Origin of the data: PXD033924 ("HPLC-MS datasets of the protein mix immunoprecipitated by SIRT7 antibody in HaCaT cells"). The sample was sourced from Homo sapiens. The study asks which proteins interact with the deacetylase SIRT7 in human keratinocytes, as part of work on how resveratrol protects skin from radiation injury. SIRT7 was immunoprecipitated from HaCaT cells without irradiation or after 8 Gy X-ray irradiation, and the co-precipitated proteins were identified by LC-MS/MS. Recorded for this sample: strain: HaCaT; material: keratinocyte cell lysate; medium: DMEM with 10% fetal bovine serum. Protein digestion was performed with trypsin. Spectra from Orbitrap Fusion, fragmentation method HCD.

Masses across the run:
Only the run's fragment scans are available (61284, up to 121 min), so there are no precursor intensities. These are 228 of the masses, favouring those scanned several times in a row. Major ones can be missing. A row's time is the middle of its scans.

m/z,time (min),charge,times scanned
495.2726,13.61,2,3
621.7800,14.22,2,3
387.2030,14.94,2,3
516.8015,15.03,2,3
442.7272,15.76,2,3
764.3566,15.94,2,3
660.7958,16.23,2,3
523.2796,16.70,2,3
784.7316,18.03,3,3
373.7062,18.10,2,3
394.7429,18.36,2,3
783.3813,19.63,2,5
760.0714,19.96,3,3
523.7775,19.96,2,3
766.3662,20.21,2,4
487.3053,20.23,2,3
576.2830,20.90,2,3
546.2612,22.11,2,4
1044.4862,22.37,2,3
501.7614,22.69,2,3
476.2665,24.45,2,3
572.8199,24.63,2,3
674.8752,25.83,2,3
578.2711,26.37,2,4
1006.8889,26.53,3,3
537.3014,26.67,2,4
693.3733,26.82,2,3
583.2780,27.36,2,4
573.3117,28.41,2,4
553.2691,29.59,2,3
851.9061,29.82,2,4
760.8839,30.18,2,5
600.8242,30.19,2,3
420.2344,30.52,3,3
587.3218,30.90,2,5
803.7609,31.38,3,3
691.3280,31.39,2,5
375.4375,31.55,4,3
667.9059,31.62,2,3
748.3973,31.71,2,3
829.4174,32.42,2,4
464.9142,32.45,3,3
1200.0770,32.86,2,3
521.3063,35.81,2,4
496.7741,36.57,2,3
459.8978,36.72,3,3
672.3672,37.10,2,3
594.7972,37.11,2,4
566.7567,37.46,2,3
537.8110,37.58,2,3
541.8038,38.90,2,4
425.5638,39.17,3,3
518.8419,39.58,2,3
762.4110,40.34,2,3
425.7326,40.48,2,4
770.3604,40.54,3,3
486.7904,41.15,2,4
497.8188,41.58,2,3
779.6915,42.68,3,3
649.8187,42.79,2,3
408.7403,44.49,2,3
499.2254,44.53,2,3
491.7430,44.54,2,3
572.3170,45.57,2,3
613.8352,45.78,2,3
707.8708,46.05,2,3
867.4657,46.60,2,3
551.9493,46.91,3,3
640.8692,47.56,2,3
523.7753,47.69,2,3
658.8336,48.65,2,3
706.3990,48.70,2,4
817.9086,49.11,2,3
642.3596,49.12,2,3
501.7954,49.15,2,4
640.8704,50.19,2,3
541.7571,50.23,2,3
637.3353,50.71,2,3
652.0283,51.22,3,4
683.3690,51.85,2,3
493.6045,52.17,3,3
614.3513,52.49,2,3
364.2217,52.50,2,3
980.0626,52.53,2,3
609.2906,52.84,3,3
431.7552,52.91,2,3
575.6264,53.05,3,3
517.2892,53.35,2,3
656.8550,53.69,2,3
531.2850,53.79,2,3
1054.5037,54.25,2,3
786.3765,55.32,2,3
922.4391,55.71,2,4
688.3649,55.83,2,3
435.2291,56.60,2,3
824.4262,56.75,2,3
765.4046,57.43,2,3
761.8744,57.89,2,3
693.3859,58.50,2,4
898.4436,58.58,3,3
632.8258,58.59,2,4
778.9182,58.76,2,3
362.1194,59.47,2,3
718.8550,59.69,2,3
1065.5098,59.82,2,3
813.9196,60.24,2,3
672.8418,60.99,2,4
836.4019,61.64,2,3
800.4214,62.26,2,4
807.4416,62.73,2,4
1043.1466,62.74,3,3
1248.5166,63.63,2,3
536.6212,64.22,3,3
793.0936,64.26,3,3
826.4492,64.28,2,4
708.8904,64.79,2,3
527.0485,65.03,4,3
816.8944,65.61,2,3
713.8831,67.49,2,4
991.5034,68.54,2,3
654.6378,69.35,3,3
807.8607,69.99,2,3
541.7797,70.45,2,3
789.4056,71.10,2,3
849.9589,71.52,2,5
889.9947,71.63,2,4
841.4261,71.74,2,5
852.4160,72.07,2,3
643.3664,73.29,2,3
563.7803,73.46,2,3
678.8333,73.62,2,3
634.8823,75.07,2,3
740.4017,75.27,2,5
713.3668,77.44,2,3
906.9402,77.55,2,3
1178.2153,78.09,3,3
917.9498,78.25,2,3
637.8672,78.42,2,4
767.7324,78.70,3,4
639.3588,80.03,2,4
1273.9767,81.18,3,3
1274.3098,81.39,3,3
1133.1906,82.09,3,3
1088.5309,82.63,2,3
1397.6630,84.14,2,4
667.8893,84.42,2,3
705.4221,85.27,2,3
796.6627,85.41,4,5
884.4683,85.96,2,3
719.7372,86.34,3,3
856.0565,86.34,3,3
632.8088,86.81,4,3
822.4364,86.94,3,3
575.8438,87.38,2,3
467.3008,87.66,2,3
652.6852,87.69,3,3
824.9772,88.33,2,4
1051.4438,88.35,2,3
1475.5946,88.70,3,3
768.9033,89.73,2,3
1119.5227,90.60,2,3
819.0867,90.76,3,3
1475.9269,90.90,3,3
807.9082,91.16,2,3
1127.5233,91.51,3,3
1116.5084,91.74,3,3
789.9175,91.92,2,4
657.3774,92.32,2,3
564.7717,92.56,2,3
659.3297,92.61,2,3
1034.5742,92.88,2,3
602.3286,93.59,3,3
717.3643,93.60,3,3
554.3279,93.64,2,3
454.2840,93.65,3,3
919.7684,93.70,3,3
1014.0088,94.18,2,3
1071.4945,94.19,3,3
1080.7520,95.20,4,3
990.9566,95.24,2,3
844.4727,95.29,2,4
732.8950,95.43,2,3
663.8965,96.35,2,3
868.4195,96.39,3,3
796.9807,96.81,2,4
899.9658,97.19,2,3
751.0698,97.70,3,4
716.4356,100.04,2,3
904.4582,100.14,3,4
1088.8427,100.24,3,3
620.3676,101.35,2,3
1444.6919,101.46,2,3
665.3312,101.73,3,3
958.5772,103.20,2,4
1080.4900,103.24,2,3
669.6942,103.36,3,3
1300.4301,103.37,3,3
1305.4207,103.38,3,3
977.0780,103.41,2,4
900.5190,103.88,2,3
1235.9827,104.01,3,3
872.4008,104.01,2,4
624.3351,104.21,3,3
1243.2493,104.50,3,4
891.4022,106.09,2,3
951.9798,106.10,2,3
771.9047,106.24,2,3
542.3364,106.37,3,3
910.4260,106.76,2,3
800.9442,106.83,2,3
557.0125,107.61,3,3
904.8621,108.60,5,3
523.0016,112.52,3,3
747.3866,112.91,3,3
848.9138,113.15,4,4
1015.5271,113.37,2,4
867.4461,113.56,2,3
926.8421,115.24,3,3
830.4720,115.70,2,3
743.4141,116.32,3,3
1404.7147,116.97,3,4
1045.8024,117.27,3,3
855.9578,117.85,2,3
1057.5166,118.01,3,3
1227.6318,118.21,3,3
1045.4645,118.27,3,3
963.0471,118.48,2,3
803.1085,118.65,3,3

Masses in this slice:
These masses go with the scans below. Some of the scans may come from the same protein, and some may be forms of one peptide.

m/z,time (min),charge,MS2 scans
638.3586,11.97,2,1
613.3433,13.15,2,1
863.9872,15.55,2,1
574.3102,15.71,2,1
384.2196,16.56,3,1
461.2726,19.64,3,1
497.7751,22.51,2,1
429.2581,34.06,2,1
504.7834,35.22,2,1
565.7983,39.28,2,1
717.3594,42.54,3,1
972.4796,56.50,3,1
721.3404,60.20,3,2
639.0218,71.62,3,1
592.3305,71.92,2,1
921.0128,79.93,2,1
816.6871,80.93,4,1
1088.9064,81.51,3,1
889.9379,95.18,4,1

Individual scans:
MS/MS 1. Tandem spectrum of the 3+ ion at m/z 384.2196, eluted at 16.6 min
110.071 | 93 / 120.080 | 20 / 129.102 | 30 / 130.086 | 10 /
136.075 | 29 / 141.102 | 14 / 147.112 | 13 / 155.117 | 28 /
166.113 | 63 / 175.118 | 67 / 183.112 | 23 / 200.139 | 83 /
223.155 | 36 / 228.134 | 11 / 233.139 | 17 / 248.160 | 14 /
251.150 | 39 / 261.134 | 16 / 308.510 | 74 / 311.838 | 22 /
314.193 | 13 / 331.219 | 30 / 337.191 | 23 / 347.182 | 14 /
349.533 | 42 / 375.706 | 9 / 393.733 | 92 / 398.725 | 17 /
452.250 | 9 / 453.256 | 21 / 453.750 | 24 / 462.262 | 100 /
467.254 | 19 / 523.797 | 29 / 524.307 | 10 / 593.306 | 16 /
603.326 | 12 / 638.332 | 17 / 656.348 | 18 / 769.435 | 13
Fragment annotation:
175.12 → y1
331.22 → y2
166.11 → y2^2
337.19 → y5^2
393.73 → y6^2
462.26 → y7^2
308.51 → y7^3
228.13 → b2
314.19 → y2-NH3
656.35 → y5-NH3
769.44 → y6-NH3
453.26 → y7-H2O^2
453.75 → y7-NH3^2
347.18 → b3-H2O
200.14 → a2
223.16 → int IH-CO
251.15 → int IH
110.07 → immonium H
Interpretation: NIHLNLDRR
ID confidence: 99%

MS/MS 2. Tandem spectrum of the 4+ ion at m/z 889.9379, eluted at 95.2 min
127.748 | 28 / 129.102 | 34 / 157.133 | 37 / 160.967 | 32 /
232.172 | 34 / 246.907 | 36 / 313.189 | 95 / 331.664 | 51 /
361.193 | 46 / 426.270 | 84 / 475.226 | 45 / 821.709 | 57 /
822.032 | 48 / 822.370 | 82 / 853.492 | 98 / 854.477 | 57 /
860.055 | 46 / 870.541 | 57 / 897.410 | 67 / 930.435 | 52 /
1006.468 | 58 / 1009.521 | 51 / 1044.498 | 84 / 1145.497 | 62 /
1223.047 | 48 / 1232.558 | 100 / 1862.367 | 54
Fragment annotation: -
Interpretation: unidentified

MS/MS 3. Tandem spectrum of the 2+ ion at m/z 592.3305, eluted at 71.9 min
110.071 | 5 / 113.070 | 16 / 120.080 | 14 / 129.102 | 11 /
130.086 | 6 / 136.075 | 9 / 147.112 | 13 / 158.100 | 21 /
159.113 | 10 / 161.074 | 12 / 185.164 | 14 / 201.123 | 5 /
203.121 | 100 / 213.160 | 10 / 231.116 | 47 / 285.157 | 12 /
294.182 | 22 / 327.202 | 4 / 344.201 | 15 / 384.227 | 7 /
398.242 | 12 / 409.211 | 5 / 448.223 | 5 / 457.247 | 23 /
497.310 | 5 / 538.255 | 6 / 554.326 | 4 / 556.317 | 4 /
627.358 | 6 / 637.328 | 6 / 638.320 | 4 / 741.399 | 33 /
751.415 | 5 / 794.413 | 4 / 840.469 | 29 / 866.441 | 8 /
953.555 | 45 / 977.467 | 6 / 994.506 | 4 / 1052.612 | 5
Fragment annotation:
147.11 → y1
294.18 → y2
457.25 → y3
556.32 → y4
627.36 → y5
741.40 → y6
840.47 → y7
953.56 → y8
1052.61 → y9
231.12 → b2
344.20 → b3
129.10 → y1-H2O
130.09 → y1-NH3
203.12 → a2
185.16 → int VL-CO
213.16 → int VL
285.16 → int VNA
327.20 → int LVN
384.23 → int VNAV
398.24 → int LVNA
448.22 → int NAVY
120.08 → immonium F
136.08 → immonium Y
Interpretation: MVLVNAVYFK
ID confidence: 99%

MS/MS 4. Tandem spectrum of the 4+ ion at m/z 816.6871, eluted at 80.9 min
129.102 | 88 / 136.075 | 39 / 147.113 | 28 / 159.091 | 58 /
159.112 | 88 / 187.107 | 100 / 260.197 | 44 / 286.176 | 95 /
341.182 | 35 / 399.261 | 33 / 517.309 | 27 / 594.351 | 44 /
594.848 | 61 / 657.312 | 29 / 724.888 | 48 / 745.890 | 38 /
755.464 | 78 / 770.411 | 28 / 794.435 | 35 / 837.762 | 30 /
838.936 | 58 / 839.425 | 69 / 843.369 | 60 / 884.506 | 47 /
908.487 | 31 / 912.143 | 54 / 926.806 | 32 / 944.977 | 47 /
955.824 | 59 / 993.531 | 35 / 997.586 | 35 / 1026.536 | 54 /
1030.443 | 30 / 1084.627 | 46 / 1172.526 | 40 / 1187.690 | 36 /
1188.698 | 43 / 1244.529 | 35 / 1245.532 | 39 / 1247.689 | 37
Fragment annotation:
147.11 → y1
260.20 → y2
755.46 → y7
884.51 → y8
997.59 → y9
1084.63 → y10
1247.69 → y11
794.44 → y14^2
908.49 → y16^2
912.14 → y25^3
955.82 → y26^3
993.53 → y27^3
1026.54 → y28^3
187.11 → b2
286.18 → b3
399.26 → b4
724.89 → b14^2
838.94 → b16^2
944.98 → b18^2
129.10 → y1-H2O
159.11 → a2
341.18 → int PDK
136.08 → immonium Y
Interpretation: SVVLMSHLGRPDGVPMPDKYSLEPVAVELK
ID confidence: 90%

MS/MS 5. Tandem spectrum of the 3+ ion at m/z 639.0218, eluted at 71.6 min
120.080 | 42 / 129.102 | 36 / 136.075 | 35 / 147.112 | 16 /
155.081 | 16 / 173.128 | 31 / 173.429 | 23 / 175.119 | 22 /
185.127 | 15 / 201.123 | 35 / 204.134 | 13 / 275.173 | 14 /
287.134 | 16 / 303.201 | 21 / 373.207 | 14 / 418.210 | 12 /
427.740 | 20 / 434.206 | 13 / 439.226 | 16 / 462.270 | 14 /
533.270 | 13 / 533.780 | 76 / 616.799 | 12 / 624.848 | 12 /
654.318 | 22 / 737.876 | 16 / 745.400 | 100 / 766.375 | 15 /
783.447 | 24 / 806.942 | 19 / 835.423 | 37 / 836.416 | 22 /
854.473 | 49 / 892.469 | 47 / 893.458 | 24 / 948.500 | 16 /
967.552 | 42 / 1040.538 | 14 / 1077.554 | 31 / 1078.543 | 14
Fragment annotation:
147.11 → y1
204.13 → y2
303.20 → y3
835.42 → y8
418.21 → y8^2
948.50 → y9
185.13 → b2
783.45 → b7
854.47 → b8
427.74 → b8^2
967.55 → b9
806.94 → b15^2
129.10 → y1-H2O
Interpretation: ALRAELEALLSSKDDVGK
ID confidence: 90%
Probably co-isolated: VTGQFPWSSLR (2+), giving y1 175.12, b2 201.12, y4 462.27, b5 533.27, y6 745.40, y7 892.47, y9 1077.55

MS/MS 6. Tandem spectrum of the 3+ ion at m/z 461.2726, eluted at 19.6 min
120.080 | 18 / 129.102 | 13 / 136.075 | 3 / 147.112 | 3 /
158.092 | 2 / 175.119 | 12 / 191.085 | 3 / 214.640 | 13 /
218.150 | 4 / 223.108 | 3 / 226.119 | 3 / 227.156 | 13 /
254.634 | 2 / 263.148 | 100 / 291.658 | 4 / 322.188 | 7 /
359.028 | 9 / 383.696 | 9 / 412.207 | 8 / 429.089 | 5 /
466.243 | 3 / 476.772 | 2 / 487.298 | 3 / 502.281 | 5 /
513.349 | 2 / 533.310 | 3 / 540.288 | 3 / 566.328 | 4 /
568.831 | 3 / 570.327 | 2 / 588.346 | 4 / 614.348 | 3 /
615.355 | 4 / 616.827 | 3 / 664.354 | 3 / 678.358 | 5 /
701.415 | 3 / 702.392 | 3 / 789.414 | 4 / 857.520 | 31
Fragment annotation:
175.12 → y1
487.30 → y5
588.35 → y6
857.52 → y9
263.15 → b4^2
291.66 → b5^2
476.77 → b9^2
533.31 → b10^2
568.83 → b11^2
158.09 → y1-NH3
254.63 → b4-NH3^2
664.35 → b6-NH3
Interpretation: RRPN(+0.98)GVITGLAAR
ID confidence: 90%

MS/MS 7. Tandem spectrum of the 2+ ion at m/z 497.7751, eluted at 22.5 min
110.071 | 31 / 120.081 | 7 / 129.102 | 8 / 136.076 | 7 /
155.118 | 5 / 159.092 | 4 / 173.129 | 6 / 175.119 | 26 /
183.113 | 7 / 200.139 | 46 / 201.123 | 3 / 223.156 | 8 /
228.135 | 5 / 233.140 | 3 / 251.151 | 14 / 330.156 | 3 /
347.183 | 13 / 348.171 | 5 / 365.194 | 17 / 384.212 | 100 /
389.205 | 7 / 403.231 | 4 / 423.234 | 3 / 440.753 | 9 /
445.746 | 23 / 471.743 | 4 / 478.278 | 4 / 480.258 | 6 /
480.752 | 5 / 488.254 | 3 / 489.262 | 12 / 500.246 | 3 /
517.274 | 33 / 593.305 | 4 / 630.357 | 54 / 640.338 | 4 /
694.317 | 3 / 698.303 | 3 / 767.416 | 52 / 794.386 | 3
Compared with scan 1, this peptide measures about 156.10 Da lighter. The peaks in common include that scan's b2 and y1. Shifted by that mass, divided by the ion's charge: scan 1's y7^2 to 384.21 (y6^2 here).
Fragment annotation:
175.12 → y1
403.23 → y3
517.27 → y4
630.36 → y5
767.42 → y6
384.21 → y6^2
440.75 → y7^2
228.14 → b2
365.19 → b3
478.28 → b4
500.25 → y4-NH3
347.18 → b3-H2O
348.17 → b3-NH3
200.14 → a2
489.26 → precursor-NH3^2
223.16 → int IH-CO
251.15 → int IH
110.07 → immonium H
Interpretation: NIHLNLDR
ID confidence: 99%

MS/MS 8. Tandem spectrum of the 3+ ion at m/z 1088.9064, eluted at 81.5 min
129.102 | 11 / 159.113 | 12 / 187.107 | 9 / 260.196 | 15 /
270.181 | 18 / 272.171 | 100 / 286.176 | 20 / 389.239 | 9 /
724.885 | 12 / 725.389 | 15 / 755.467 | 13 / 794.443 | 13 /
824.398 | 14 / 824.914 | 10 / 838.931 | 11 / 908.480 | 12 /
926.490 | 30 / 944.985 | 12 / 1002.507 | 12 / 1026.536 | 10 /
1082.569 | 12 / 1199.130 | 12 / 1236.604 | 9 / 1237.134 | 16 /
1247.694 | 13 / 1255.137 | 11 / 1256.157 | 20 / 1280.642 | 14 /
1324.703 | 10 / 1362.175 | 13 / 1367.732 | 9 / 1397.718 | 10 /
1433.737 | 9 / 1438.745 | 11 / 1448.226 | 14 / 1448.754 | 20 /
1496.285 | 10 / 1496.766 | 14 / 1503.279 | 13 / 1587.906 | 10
Fragment annotation:
260.20 → y2
389.24 → y3
755.47 → y7
1247.69 → y11
794.44 → y14^2
908.48 → y16^2
1199.13 → y22^2
1367.73 → y25^2
187.11 → b2
286.18 → b3
1448.75 → b14
724.89 → b14^2
838.93 → b16^2
944.99 → b18^2
1255.14 → b23^2
129.10 → y1-H2O
159.11 → a2
1082.57 → precursor-H2O^3
270.18 → int VAV
725.39 → b14^2 M+1
Interpretation: SVVLMSHLGRPDGVPMPDKYSLEPVAVELK via the M+1 peak
ID confidence: 40%

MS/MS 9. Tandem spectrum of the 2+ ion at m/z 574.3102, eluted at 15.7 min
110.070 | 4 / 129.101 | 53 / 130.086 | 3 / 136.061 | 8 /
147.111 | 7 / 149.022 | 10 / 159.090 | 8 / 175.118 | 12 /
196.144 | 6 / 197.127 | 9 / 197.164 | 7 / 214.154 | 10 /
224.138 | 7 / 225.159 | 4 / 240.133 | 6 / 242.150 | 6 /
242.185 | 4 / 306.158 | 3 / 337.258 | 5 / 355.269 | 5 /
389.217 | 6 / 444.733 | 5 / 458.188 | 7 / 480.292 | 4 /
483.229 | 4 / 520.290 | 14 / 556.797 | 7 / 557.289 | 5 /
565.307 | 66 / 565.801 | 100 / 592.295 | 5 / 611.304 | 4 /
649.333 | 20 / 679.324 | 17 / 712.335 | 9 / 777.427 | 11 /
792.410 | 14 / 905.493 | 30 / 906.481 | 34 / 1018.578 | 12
Fragment annotation:
175.12 → y1
306.16 → y2
520.29 → y4
649.33 → y5
777.43 → y6
389.22 → y6^2
242.15 → b2
444.73 → y7-H2O^2
224.14 → b2-H2O
611.30 → b5-NH3
214.15 → a2
565.31 → precursor-H2O^2
565.80 → precursor-NH3^2
Interpretation: QLEKETLMR
ID confidence: 99%
Probably co-isolated: KLLLSATSGEK (2+), giving y1 147.11, b2 242.19, b3 355.27, y6 592.30, y7 679.32, y8 792.41, y9 905.49, y10 1018.58

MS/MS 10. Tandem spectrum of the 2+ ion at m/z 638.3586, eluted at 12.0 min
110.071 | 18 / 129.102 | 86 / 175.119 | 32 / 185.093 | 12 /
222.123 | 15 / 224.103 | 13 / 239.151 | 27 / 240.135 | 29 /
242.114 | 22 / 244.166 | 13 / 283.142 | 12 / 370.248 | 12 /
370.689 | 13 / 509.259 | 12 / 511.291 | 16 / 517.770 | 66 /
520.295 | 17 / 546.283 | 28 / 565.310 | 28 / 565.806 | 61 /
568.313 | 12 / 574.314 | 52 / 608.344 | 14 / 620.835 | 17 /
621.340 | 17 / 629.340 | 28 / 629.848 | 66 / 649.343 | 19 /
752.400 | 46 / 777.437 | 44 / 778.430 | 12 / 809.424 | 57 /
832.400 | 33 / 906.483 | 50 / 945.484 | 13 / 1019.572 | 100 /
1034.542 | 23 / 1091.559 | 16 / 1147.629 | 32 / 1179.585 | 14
Compared with scan 9, the neutral mass is about 128.10 Da heavier. Recurring here: scan 9's y1, y4, y5 and y6. Moved by the same mass: scan 9's b2 to 370.25 (b3 here).
Fragment annotation:
175.12 → y1
520.30 → y4
649.34 → y5
777.44 → y6
906.48 → y7
1019.57 → y8
1147.63 → y9
574.31 → y9^2
370.25 → b3
565.31 → y9-H2O^2
565.81 → y9-NH3^2
239.15 → b2-H2O
240.14 → b2-NH3
629.85 → precursor-NH3^2
Interpretation: KQLEKETLMR
ID confidence: 99%

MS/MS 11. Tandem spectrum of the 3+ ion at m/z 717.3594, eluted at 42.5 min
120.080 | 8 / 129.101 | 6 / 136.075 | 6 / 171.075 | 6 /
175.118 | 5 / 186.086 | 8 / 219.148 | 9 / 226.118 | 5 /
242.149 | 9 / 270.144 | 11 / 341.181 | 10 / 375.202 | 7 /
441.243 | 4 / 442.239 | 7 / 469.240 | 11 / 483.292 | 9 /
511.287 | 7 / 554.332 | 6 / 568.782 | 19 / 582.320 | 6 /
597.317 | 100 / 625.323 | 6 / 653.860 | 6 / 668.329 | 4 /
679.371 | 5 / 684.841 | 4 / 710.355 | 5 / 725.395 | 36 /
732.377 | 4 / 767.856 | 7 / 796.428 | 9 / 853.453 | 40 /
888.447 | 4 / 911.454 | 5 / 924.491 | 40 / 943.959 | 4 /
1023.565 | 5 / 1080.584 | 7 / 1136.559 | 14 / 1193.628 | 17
Fragment annotation:
175.12 → y1
732.38 → y6
767.86 → y13^2
888.45 → y15^2
375.20 → b3
943.96 → y16-NH3^2
219.15 → a2
120.08 → immonium F
Interpretation: FVQLKN(+0.98)NSDKDQSLGNWR
ID confidence: 20%
Alternative assignments: FVQLKNN(+0.98)SDKDQSLGNWR, probability 15%
Too few site-determining ions to place the modification firmly.

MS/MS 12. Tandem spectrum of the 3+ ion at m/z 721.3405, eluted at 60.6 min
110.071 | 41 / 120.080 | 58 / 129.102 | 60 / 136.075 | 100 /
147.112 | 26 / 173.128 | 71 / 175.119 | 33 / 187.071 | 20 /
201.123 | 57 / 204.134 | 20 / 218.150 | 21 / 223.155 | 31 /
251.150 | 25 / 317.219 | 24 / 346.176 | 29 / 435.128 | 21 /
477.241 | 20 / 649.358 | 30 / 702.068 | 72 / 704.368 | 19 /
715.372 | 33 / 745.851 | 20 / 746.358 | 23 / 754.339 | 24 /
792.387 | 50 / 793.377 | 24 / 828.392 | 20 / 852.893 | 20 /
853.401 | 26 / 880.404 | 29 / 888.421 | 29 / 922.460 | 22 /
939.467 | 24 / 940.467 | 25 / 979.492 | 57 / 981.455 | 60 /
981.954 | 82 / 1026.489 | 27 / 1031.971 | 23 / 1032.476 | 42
Fragment annotation:
147.11 → y1
218.15 → y2
745.85 → y14^2
852.89 → y16^2
888.42 → y17^2
981.46 → y19^2
1031.97 → y20^2
201.12 → b2
129.10 → y1-H2O
173.13 → a2
110.07 → immonium H
120.08 → immonium F
746.36 → y14^2 M+1
853.40 → y16^2 M+1
981.95 → y19^2 M+1
1032.48 → y20^2 M+1
Interpretation: VTGEADVEFATHEDAVAAMAK
ID confidence: 90%

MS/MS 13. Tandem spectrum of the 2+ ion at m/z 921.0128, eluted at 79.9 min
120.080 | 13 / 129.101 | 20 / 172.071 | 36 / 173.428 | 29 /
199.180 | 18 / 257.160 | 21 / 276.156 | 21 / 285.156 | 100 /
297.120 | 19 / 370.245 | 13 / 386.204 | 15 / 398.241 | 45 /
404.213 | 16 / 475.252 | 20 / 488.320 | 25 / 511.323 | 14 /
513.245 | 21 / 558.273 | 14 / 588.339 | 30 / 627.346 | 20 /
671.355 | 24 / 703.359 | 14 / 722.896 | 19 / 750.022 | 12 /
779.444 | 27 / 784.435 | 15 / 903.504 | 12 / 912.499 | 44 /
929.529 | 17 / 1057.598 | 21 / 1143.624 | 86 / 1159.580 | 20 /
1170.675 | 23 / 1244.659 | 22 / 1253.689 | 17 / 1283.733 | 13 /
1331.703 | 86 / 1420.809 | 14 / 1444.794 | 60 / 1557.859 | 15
Fragment annotation:
276.16 → y2
404.21 → y3
475.25 → y4
588.34 → y5
703.36 → y6
929.53 → y8
1057.60 → y9
1170.68 → y10
1283.73 → y11
1420.81 → y12
558.27 → b4
671.36 → b5
784.44 → b6
912.50 → b7
1253.69 → b10
627.35 → b10^2
129.10 → y1-H2O
386.20 → y3-H2O
Interpretation: KYEHLLQLLDLAQEK
ID confidence: 99%

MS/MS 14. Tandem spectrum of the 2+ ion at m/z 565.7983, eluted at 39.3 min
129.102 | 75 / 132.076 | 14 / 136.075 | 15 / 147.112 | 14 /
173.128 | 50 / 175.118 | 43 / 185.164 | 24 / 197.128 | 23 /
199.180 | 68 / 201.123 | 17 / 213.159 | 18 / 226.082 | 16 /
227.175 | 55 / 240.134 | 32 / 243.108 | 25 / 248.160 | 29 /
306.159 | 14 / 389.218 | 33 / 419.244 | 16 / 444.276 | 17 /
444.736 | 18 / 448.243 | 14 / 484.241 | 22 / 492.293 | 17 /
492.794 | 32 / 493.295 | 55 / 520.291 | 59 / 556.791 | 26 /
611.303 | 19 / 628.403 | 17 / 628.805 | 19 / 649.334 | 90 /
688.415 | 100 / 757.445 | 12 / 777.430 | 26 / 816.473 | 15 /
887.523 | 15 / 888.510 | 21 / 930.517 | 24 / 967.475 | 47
Relative to scan 9, the neutral mass is about 17.02 Da lighter. The peaks in common include that scan's y1, y2, y4, y5, y6 and y6^2.
Fragment annotation:
175.12 → y1
306.16 → y2
419.24 → y3
520.29 → y4
649.33 → y5
777.43 → y6
389.22 → y6^2
611.30 → b5
444.74 → y7-H2O^2
197.13 → a2
556.79 → precursor-H2O^2
Interpretation: (-17.03)-QLEKETLMR
ID confidence: 99%
Probably co-isolated: SINQPVAFVR (2+), giving b2 201.12, y4 492.29, y6 688.42, y7 816.47, y8 930.52

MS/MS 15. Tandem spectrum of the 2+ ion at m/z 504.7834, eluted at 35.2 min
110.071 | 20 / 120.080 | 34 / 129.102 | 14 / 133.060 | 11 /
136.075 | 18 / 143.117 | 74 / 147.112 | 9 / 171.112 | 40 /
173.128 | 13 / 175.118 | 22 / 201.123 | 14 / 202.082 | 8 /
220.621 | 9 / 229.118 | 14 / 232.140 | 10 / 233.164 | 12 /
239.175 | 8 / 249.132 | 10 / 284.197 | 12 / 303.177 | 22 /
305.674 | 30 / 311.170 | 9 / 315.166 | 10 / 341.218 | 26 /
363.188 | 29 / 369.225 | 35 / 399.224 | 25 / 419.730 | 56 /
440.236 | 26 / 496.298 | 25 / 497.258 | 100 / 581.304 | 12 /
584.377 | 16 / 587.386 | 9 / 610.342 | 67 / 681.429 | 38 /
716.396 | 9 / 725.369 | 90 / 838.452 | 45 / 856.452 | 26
Fragment annotation:
175.12 → y1
232.14 → y2
303.18 → y3
440.24 → y4
497.26 → y5
249.13 → y5^2
610.34 → y6
305.67 → y6^2
725.37 → y7
363.19 → y7^2
838.45 → y8
419.73 → y8^2
171.11 → b2
284.20 → b3
399.22 → b4
143.12 → a2
201.12 → int LD-CO
229.12 → int LD
110.07 → immonium H
Interpretation: GLLDLGHAGR
ID confidence: 99%

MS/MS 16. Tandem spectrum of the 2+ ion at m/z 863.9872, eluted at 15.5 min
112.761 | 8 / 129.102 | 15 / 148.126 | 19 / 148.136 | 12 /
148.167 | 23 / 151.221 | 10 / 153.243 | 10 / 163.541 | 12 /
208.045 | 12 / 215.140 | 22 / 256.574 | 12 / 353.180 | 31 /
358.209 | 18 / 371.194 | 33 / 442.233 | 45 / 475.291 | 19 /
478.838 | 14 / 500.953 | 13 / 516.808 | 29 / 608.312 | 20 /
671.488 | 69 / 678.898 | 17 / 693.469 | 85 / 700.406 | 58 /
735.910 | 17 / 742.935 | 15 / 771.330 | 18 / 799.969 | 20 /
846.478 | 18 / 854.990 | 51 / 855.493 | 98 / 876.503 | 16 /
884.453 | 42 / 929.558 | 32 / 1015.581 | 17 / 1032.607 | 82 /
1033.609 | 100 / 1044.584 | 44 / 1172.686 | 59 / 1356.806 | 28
Fragment annotation:
475.29 → y4
700.41 → y6
929.56 → y8
1044.58 → y9
1172.69 → y10
1356.81 → y12
678.90 → y12^2
742.94 → y13^2
371.19 → b3
442.23 → b4
129.10 → y1-H2O
358.21 → y3-H2O
353.18 → b3-H2O
215.14 → a2
854.99 → precursor-H2O^2
855.49 → precursor-NH3^2
Interpretation: EIQALKDTKPQVQTK
ID confidence: 99%

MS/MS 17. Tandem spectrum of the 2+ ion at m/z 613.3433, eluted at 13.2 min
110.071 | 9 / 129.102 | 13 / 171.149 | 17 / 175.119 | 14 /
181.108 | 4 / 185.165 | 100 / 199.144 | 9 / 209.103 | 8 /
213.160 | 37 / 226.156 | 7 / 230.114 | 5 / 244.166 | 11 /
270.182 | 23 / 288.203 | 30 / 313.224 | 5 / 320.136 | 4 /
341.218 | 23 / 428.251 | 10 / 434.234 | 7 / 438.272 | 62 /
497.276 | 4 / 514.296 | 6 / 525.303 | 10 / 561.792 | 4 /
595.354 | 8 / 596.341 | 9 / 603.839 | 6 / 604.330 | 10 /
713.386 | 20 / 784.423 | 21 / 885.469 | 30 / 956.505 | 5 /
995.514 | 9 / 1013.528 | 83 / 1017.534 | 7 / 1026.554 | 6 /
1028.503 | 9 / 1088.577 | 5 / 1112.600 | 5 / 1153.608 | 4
Fragment annotation:
244.17 → y2
438.27 → y4
525.30 → y5
713.39 → y7
784.42 → y8
956.51 → y10
1013.53 → y11
1112.60 → y12
213.16 → b2
270.18 → b3
341.22 → b4
885.47 → b10
129.10 → y1-H2O
226.16 → y2-H2O
434.23 → y9-H2O^2
995.51 → y11-H2O
596.34 → b7-H2O
185.17 → a2
313.22 → a4
230.11 → int GAT
Interpretation: LVGATATSSPPPK
ID confidence: 99%

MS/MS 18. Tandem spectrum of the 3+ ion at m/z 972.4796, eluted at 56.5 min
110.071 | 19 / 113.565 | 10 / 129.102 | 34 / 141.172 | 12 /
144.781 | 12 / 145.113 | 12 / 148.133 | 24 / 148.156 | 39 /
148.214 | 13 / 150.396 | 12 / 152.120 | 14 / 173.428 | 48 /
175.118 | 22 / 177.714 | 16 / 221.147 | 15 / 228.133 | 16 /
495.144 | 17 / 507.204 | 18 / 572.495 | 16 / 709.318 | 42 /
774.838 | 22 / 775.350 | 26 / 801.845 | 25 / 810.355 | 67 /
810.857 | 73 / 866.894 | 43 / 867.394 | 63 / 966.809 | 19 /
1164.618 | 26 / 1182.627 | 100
Fragment annotation:
175.12 → y1
1182.63 → y12
709.32 → b13^2
774.84 → b14^2
810.36 → b15^2
866.89 → b16^2
1164.62 → y12-H2O
801.85 → b15-NH3^2
110.07 → immonium H
810.86 → b15^2 M+1
867.39 → b16^2 M+1
Interpretation: KETGFVESAESDHMAIPGGNQSVLAPSR via the M+1 peak
ID confidence: 60%

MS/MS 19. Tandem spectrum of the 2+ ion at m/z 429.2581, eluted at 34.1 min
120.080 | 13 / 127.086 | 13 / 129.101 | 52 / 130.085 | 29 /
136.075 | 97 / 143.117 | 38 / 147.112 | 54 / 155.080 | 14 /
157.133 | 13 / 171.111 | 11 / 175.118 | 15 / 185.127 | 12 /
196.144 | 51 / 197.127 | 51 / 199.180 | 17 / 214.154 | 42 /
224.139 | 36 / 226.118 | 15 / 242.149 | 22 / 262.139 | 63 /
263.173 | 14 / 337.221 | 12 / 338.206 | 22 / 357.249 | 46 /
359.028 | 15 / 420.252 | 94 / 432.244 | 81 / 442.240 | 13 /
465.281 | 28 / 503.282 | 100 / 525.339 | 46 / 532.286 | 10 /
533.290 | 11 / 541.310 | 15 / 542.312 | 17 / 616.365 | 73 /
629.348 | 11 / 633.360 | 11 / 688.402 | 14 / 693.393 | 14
Fragment annotation:
147.11 → y1
262.14 → y2
432.24 → y4
503.28 → y5
616.37 → y6
242.15 → b2
129.10 → y1-H2O
130.09 → y1-NH3
224.14 → b2-H2O
337.22 → b3-H2O
338.21 → b3-NH3
465.28 → b5-H2O
693.39 → b7-H2O
214.15 → a2
420.25 → precursor-H2O^2
143.12 → int GL-CO
157.13 → int LA-CO
171.11 → int GL
185.13 → int LA
Interpretation: QLLAGLDK
ID confidence: 99%

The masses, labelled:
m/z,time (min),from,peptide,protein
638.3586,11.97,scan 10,KQLEKETLMR,LMNB2
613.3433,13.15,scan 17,LVGATATSSPPPK,FYTTD1
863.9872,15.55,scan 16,EIQALKDTKPQVQTK,PPL
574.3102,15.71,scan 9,QLEKETLMR,LMNB2
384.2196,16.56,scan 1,NIHLNLDRR,RBM8A
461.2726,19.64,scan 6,RRPN(+0.98)GVITGLAAR,FYTTD1
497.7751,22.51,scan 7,NIHLNLDR,RBM8A
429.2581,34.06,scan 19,QLLAGLDK,PPL
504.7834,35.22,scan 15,GLLDLGHAGR,MCM3AP
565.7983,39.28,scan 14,(-17.03)-QLEKETLMR,LMNB2
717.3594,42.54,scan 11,FVQLKN(+0.98)NSDKDQSLGNWR (only a guess),"LMNB2, if the peptide is right"
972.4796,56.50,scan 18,KETGFVESAESDHMAIPGGNQSVLAPSR via the M+1 peak (uncertain),"MCM3AP, if the peptide is right"
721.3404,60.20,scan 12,VTGEADVEFATHEDAVAAMAK,HNRNPH2
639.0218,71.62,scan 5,ALRAELEALLSSKDDVGK,MYH14
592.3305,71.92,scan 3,MVLVNAVYFK,SERPINB2 (or a close relative)
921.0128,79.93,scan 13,KYEHLLQLLDLAQEK,PPL
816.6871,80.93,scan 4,SVVLMSHLGRPDGVPMPDKYSLEPVAVELK,PGK1
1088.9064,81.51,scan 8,SVVLMSHLGRPDGVPMPDKYSLEPVAVELK via the M+1 peak (only a guess),"PGK1, if the peptide is right"
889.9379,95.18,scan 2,unknown,-

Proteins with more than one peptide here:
- Scans 1 and 7: 2 peptides of RNA-binding protein 8A (RBM8A, Q9Y5S9). These scans cover residues 101-109 of its 174 residues.
- Scans 6 and 17: 2 peptides of UAP56-interacting factor (FYTTD1, Q96QD9). These scans cover residues 8-20 and 96-108 of its 318 residues.
- Scans 9, 10 and 14: 2 peptides of Lamin-B2 (LMNB2, Q03252). These scans cover residues 196-205 of its 620 residues. Scan 11 may belong here too.
- Scans 13, 16 and 19: 3 peptides of Periplakin (PPL, O60437). These scans cover residues 506-513, 596-610 and 1275-1289 of its 1756 residues.